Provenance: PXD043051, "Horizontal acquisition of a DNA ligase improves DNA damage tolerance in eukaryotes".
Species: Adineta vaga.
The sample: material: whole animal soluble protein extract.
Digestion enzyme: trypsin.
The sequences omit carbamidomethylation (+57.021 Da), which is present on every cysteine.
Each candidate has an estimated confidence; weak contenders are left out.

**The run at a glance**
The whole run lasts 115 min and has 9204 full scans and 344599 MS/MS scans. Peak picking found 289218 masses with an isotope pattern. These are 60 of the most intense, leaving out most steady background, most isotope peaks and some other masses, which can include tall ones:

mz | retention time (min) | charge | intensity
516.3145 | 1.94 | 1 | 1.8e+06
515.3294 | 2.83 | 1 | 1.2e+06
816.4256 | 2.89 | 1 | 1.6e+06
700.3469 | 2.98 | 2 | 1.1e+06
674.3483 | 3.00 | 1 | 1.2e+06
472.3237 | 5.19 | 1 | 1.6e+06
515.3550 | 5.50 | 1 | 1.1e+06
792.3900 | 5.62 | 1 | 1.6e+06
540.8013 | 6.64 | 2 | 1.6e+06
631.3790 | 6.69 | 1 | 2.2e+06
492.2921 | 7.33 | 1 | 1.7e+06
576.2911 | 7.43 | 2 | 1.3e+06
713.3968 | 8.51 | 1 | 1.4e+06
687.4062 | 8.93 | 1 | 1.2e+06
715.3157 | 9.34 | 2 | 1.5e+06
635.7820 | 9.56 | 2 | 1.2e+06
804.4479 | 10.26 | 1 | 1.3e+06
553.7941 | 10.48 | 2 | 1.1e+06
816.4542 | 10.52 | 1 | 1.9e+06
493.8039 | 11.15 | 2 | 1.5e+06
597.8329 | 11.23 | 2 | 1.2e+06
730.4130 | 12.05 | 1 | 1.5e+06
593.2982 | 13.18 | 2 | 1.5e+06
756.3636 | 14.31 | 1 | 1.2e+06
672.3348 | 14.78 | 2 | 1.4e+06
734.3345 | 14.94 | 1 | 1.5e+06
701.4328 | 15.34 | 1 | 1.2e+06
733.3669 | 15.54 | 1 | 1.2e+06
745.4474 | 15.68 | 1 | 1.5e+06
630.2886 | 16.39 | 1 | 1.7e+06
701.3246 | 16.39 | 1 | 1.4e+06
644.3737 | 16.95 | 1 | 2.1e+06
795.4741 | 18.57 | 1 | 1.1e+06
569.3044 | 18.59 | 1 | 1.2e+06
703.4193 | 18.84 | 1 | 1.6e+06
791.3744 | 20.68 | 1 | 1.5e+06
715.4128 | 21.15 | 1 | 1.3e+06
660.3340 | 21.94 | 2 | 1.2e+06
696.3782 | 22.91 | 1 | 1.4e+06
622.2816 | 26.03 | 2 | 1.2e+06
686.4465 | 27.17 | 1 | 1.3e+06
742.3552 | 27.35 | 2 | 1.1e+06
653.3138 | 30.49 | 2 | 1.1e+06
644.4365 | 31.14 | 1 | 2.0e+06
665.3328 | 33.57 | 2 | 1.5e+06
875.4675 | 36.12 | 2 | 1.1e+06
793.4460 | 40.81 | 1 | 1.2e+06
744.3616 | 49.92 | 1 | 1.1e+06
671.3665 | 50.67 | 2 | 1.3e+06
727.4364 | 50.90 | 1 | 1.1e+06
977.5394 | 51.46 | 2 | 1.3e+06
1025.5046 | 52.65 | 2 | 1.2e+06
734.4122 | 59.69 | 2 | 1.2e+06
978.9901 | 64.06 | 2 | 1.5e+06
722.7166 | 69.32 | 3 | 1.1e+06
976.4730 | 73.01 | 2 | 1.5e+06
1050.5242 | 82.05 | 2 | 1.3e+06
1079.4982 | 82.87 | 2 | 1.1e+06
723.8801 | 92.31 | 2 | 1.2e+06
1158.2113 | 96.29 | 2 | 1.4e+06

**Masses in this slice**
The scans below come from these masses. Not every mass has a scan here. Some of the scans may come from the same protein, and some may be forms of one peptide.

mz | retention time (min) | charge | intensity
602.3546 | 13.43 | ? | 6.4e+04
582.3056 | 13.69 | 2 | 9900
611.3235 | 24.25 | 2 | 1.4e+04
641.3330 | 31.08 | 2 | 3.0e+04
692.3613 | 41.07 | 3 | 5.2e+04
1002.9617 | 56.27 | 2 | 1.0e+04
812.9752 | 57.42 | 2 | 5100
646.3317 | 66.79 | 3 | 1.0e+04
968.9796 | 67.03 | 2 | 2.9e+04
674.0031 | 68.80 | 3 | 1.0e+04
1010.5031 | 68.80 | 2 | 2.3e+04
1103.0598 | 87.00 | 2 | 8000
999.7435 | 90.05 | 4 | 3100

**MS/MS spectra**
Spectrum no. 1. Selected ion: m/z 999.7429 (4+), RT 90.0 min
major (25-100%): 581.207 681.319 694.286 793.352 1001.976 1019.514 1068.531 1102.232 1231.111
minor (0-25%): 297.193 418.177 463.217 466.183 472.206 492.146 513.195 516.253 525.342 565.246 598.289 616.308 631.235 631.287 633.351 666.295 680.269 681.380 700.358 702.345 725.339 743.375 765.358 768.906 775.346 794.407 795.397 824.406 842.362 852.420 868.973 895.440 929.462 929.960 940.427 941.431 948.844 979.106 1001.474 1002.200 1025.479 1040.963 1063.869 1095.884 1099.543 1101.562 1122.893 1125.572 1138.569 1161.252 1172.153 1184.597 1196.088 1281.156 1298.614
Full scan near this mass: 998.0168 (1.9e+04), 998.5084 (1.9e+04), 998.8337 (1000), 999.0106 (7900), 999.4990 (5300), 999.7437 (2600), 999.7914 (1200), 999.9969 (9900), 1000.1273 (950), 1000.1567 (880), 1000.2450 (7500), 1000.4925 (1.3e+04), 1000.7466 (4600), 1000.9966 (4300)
Fragment matches: 725.339 y5, 824.406 y6, 895.440 y7, 929.462 y16++, 1138.569 y20++, 1231.111 y22++, 1019.514 y29+++, 1068.531 y30+++, 1101.562 y31+++, 463.217 b4, 694.286 b6, 793.352 b7, 940.427 b8, 775.346 b7-H2O, 765.358 a7, 418.177 int(SCAV), 681.380 int(PHIPVH), 929.960 y16++ iso1
Interpretation: LDFSCAVFGPDGGLVANAPHIPVHLGAMQEAVQYQMR, probability 0.90
Source protein: 5-oxoprolinase (IZO911_LOCUS36190, A0A815GKS3, Adineta steineri)

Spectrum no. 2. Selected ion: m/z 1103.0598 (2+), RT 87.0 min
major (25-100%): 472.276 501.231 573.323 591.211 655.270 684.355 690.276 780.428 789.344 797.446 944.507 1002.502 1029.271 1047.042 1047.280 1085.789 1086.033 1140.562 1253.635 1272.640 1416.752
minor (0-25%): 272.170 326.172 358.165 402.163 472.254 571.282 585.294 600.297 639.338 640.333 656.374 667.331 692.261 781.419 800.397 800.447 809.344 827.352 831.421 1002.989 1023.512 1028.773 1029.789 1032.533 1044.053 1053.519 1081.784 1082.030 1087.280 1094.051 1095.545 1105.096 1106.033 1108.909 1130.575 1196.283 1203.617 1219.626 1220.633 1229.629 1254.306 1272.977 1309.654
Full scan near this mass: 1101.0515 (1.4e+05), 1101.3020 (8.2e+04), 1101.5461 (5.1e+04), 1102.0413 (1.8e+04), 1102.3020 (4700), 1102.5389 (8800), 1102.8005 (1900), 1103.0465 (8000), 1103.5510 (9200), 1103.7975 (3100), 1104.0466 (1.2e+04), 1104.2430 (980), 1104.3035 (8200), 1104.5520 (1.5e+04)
Fragment matches: 472.276 y4, 573.323 y5, 800.447 y8, 1002.502 y10, 1130.575 y11, 358.165 b3, 585.294 b5, 684.355 b6, 797.446 b7, 944.507 b8, 1203.617 b10, 667.331 b6-NH3, 780.428 b7-NH3, 1272.640 b11-H2O, 1094.051 precursor-H2O++, 326.172 int(PVE)
Interpretation: LDELNVLFMQSDGGLTPVEK, probability 0.99
Source protein: 5-oxoprolinase (IZO911_LOCUS36190, A0A815GKS3, Adineta steineri)

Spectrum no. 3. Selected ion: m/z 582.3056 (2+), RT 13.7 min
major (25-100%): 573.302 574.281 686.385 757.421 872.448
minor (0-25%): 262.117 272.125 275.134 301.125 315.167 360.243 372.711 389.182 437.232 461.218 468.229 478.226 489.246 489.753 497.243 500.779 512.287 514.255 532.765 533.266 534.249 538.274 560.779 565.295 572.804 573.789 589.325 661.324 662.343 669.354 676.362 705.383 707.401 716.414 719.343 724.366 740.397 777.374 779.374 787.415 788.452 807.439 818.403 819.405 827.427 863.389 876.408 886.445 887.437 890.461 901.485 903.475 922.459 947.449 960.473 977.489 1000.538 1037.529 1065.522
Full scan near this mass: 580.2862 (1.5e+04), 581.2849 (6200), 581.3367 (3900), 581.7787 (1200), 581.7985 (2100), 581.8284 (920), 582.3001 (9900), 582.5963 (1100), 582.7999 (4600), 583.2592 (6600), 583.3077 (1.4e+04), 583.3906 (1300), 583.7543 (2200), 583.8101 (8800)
Fragment matches: 589.325 y5, 686.385 y6, 757.421 y7, 872.448 y8, 1000.538 y9, 500.779 y9++, 478.226 b4, 876.408 b8, 669.354 y6-NH3, 740.397 y7-NH3, 275.134 b2-NH3, 389.182 b3-H2O, 573.302 precursor-H2O++, 573.789 precursor-NH3++, 315.167 int(KDA)
Interpretation: YKDAPTEAIR, probability 0.99
Source protein: 5-oxoprolinase (IZO911_LOCUS36190, A0A815GKS3, Adineta steineri)

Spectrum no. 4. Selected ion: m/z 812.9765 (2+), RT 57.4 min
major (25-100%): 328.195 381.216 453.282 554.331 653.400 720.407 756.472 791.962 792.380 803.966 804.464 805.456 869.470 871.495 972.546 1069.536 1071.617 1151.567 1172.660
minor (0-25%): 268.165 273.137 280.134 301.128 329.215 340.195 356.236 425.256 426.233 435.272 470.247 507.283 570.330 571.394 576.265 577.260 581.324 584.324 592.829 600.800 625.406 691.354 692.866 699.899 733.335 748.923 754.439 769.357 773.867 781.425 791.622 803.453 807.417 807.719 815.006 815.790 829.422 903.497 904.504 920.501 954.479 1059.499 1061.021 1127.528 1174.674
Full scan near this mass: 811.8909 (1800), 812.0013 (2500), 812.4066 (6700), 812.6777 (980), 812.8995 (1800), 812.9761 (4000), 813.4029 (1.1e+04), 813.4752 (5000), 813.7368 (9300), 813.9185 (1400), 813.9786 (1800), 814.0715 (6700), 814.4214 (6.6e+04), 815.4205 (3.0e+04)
Fragment matches: 571.394 y5, 756.472 y7, 871.495 y8, 972.546 y9, 1071.617 y10, 1172.660 y11, 720.407 y14++, 748.923 y15++, 340.195 b4, 453.282 b5, 554.331 b6, 653.400 b7, 754.439 b8, 869.470 b9, 584.324 b12++, 328.195 y3-NH3, 435.272 b5-H2O, 426.233 b9-H2O++, 625.406 a7, 803.966 precursor-H2O++, 804.464 precursor-NH3++, 268.165 int(GPL)
Interpretation: KGGPLTVTDANLILGR, probability 0.99
Source protein: 5-oxoprolinase (IZO911_LOCUS36190, A0A815GKS3, Adineta steineri)

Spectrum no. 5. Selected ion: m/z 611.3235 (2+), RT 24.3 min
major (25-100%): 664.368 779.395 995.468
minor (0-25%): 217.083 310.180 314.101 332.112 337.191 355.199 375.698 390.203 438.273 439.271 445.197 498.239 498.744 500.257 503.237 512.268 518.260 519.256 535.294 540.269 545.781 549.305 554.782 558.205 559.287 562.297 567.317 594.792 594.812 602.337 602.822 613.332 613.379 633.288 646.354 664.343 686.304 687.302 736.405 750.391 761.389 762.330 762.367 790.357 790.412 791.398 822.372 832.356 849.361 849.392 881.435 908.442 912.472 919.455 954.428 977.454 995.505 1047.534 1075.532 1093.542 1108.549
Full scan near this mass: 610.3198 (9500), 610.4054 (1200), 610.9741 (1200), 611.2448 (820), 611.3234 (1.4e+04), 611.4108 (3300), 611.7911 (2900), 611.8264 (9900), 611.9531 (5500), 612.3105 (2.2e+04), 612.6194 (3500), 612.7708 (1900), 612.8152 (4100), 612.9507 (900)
Fragment matches: 310.180 y2, 438.273 y3, 567.317 y4, 664.368 y5, 779.395 y6, 390.203 y6++, 908.442 y7, 995.468 y8, 498.239 y8++, 1108.549 y9, 554.782 y9++, 912.472 b8, 1075.532 b9, 549.305 y4-H2O, 646.354 y5-H2O, 761.389 y6-H2O, 762.367 y6-NH3, 977.454 y8-H2O, 545.781 y9-H2O++, 540.269 b5-H2O, 1047.534 a9, 217.083 int(SE), 314.101 int(SED-H2O), 332.112 int(SED), 337.191 int(PEK-H2O), 355.199 int(PEK), 445.197 int(LSED), 518.260 int(PEKY), 498.744 y8++ iso1
Interpretation: LLSEDPEKYK, probability 0.99
Source protein: 5-oxoprolinase (IZO911_LOCUS36190, A0A815GKS3, Adineta steineri)

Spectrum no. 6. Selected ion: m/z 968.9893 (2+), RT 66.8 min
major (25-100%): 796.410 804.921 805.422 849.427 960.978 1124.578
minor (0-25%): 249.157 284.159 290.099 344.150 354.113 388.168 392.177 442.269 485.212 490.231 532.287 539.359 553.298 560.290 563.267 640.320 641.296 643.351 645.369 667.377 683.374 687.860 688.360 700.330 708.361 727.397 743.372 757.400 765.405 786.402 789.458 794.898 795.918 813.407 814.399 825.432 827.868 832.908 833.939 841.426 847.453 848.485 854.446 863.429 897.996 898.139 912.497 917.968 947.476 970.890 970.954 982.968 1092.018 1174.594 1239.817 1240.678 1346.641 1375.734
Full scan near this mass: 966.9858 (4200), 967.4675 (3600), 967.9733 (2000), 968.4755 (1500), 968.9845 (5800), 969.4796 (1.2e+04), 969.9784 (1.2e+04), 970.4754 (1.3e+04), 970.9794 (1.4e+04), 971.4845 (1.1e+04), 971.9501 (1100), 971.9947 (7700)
Fragment matches: 727.397 y6, 1124.578 y9, 687.860 y11++, 804.921 y13++, 854.446 y14++, 563.267 b5, 700.330 b6, 813.407 b7, 795.918 y13-H2O++, 796.410 y13-NH3++, 688.360 y11++ iso1, 805.422 y13++ iso1
Interpretation: DNVPHHLFSYINPLDR, probability 0.90
Source protein: C2H2-type domain-containing protein (EDS130_LOCUS6100, A0A813UP86, Adineta ricciae)

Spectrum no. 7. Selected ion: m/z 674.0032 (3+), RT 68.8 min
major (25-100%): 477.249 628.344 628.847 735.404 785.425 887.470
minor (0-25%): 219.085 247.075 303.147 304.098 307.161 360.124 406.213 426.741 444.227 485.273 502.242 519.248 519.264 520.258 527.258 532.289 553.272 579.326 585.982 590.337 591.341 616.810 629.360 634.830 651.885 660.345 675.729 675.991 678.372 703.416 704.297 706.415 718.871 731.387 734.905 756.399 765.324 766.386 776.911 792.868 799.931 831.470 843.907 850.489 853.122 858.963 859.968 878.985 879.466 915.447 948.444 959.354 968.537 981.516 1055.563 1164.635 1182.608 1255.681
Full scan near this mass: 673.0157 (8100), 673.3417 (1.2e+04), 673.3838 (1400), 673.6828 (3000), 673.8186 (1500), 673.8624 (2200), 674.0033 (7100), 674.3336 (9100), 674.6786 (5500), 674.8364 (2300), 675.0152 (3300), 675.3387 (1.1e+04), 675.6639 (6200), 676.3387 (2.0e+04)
Fragment matches: 406.213 y3, 477.249 y4, 590.337 y5, 703.416 y6, 831.470 y7, 968.537 y8, 1055.563 y9, 1255.681 y11, 628.344 y11++, 734.905 y13++, 785.425 y14++, 858.963 y15++, 887.470 y16++, 247.075 b2, 304.098 b3, 765.324 b7, 776.911 y14-NH3++, 444.227 int(IAMQ), 628.847 y11++ iso1
Interpretation: DMGFTNVSLSHQIIAMQK, probability 0.99
Source protein: 5-oxoprolinase (IZO911_LOCUS36190, A0A815GKS3, Adineta steineri)

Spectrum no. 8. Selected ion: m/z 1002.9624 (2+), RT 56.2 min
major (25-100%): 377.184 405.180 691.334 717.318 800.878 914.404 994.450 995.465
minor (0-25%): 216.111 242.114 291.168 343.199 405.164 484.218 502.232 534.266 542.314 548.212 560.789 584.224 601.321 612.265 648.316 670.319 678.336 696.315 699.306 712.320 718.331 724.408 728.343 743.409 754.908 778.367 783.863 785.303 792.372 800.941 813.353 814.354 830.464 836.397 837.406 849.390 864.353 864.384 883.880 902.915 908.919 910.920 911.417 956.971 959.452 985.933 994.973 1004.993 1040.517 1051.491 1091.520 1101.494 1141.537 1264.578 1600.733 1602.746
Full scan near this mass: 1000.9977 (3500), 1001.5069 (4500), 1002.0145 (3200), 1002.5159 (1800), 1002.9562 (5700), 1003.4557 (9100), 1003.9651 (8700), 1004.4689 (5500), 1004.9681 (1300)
Fragment matches: 1141.537 y9, 1600.733 y13, 800.878 y13++, 910.920 y15++, 959.452 y16++, 242.114 b3, 405.180 b4, 502.232 b5, 717.318 b7, 864.384 b8, 995.465 y8-H2O, 792.372 y13-NH3++, 484.218 b5-H2O, 699.306 b7-H2O, 377.184 a4, 836.397 a8, 994.450 precursor-NH3++, 343.199 int(QLT), 837.406 a8 iso1, 911.417 y15++ iso1
Interpretation: SPGYPSQFQLTTSECFR, probability 0.90
Source protein: CUB domain-containing protein (JYZ213_LOCUS7909, A0A813W7Z7, Adineta steineri)

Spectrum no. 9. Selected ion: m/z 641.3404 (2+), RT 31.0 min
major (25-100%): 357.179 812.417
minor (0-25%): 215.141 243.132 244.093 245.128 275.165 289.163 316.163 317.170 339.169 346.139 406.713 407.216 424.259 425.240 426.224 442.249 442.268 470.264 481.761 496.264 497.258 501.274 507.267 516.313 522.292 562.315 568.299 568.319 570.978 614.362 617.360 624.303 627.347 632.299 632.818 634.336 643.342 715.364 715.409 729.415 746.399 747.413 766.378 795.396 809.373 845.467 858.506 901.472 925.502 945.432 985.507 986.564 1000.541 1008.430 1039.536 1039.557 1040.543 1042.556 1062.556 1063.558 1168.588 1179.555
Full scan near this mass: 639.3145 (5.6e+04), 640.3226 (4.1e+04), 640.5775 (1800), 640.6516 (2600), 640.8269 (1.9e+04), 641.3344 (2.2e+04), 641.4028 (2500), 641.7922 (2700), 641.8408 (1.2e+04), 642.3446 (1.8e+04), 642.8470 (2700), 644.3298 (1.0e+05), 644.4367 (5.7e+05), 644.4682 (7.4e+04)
Fragment matches: 289.163 y2, 426.224 y3, 497.258 y4, 568.299 y5, 715.364 y6, 812.417 y7, 406.713 y7++, 925.502 y8, 1039.536 y9, 1168.588 y10, 243.132 b2, 357.179 b3, 470.264 b4, 795.396 y7-NH3, 339.169 b3-H2O, 215.141 a2, 442.268 a4, 632.818 precursor-NH3++, 244.093 int(EN), 245.128 int(PF)
Interpretation: LENIPFAAHNR, probability 0.75

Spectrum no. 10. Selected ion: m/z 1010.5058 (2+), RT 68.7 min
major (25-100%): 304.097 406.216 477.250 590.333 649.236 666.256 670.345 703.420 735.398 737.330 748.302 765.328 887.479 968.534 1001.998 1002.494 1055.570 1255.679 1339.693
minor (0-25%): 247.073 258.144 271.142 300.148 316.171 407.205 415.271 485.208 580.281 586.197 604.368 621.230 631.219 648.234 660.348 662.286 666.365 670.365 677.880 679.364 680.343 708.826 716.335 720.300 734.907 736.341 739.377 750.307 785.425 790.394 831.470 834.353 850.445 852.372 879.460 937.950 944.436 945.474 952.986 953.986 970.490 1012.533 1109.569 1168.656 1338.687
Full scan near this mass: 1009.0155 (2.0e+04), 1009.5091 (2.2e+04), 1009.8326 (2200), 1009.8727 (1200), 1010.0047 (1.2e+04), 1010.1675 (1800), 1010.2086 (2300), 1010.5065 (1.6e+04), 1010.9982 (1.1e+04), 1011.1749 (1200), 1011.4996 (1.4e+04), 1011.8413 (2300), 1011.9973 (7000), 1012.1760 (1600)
Same neutral mass as scan 7, at another charge and at about the same time. Recurring here: scan 7's y6, y7, y8, y9, y11, y13++, y14++ and y16++.
Fragment matches: 406.216 y3, 477.250 y4, 590.333 y5, 703.420 y6, 831.470 y7, 968.534 y8, 1055.570 y9, 1168.656 y10, 1255.679 y11, 677.880 y12++, 734.907 y13++, 785.425 y14++, 887.479 y16++, 952.986 y17++, 247.073 b2, 304.097 b3, 666.256 b6, 765.328 b7, 852.372 b8, 258.144 y2-NH3, 850.445 y15-NH3++, 648.234 b6-H2O, 649.236 b6-NH3, 748.302 b7-NH3, 834.353 b8-H2O, 737.330 a7, 1001.998 precursor-NH3++, 316.171 int(IAM), 1002.494 precursor-NH3++ iso1
Interpretation: DMGFTNVSLSHQIIAMQK, probability 0.99
Source protein: 5-oxoprolinase (IZO911_LOCUS36190, A0A815GKS3, Adineta steineri)

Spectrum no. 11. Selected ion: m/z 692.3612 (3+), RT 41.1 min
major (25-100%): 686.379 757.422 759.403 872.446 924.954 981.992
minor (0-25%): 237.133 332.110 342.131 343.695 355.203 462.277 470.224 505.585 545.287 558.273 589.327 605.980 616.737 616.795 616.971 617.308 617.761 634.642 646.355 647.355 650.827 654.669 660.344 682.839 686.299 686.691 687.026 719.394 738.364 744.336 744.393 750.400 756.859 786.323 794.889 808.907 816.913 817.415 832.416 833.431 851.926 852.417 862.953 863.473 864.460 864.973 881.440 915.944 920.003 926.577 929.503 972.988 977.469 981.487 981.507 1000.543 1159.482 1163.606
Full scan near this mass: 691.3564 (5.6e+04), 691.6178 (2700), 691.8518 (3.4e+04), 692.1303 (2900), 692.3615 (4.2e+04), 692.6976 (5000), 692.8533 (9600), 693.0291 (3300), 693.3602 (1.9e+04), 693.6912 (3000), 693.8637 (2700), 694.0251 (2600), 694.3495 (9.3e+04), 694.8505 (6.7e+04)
Against scan 5, the neutral mass is about 853.43 Da heavier. Shifted by that mass, divided by the ion's charge: scan 5's y2 to 1163.606 (y10 here), y6++ to 816.913 (y14++ here), y8++ to 924.954 (y16++ here), y9++ to 981.487 (y17++ here).
Fragment matches: 589.327 y5, 686.379 y6, 343.695 y6++, 757.422 y7, 872.446 y8, 1000.543 y9, 1163.606 y10, 646.355 y11++, 759.403 y13++, 816.913 y14++, 881.440 y15++, 924.954 y16++, 616.971 y16+++, 981.487 y17++, 654.669 y17+++, 558.273 b5, 750.400 y13-H2O++, 915.944 y16-H2O++, 972.988 y17-NH3++, 650.827 b11-H2O++, 686.691 precursor-NH3+++, 332.110 int(SED), 342.131 int(EDP), 470.224 int(DPEK), 617.308 y16+++ iso1, 687.026 precursor-NH3+++ iso1, 817.415 y14++ iso1
Interpretation: LLSEDPEKYKDAPTEAIR, probability 0.99
Source protein: 5-oxoprolinase (IZO911_LOCUS36190, A0A815GKS3, Adineta steineri)

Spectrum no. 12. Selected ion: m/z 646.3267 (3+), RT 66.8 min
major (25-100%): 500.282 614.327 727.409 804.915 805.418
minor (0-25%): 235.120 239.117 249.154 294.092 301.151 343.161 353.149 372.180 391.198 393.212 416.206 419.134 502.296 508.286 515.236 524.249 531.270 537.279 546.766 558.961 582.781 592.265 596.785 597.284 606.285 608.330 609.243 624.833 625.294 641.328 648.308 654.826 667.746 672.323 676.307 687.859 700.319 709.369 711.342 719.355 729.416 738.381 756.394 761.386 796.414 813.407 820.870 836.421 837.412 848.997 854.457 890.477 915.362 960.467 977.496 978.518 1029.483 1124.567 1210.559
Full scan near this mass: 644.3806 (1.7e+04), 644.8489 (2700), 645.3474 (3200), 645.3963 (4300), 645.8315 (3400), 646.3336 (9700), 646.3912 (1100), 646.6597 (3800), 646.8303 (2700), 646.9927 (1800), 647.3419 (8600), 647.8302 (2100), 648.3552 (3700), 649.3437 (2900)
Same neutral mass as scan 6, in a different charge state and at about the same time. The peaks in common include scan 6's b6, b7, y6, y9, y11++, y13++ and y14++.
Fragment matches: 500.282 y4, 614.327 y5, 727.409 y6, 890.477 y7, 977.496 y8, 1124.567 y9, 687.859 y11++, 756.394 y12++, 804.915 y13++, 854.457 y14++, 700.319 b6, 813.407 b7, 960.467 b8, 524.249 b9++, 1210.559 b10, 719.355 b12++, 796.414 y13-NH3++, 1029.483 b9-H2O, 596.785 b10-H2O++, 597.284 b10-NH3++, 301.151 a3, 672.323 a6, 235.120 int(PH), 372.180 int(PHH), 391.198 int(YIN), 805.418 y13++ iso1
Interpretation: DNVPHHLFSYINPLDR, probability 0.99
Source protein: C2H2-type domain-containing protein (EDS130_LOCUS6100, A0A813UP86, Adineta ricciae)

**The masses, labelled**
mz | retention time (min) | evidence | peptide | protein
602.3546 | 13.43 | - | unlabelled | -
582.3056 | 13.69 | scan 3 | YKDAPTEAIR | 5-oxoprolinase (A0A815GKS3)
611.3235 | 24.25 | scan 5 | LLSEDPEKYK | 5-oxoprolinase (A0A815GKS3)
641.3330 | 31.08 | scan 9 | LENIPFAAHNR (uncertain) | -
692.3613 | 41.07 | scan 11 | LLSEDPEKYKDAPTEAIR | 5-oxoprolinase (A0A815GKS3)
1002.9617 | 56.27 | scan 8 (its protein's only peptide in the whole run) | SPGYPSQFQLTTSECFR | CUB domain-containing protein (A0A813W7Z7) (rests on one peptide)
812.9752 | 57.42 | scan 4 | KGGPLTVTDANLILGR | 5-oxoprolinase (A0A815GKS3)
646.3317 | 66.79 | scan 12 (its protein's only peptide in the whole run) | DNVPHHLFSYINPLDR | C2H2-type domain-containing protein (A0A813UP86) (rests on one peptide)
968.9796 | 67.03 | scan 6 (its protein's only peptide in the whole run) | DNVPHHLFSYINPLDR | C2H2-type domain-containing protein (A0A813UP86) (rests on one peptide)
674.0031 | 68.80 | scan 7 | DMGFTNVSLSHQIIAMQK | 5-oxoprolinase (A0A815GKS3)
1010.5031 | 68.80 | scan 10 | DMGFTNVSLSHQIIAMQK | 5-oxoprolinase (A0A815GKS3)
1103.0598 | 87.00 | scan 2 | LDELNVLFMQSDGGLTPVEK | 5-oxoprolinase (A0A815GKS3)
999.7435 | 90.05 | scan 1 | LDFSCAVFGPDGGLVANAPHIPVHLGAMQEAVQYQMR | 5-oxoprolinase (A0A815GKS3)

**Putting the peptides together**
- Scans 1, 2, 3, 4, 5, 7, 10 and 11: 7 peptides of 5-oxoprolinase (IZO911_LOCUS36190, A0A815GKS3, Adineta steineri). These scans cover residues 31-48, 206-223, 309-328, 432-447 and 809-845 of its 2195 residues.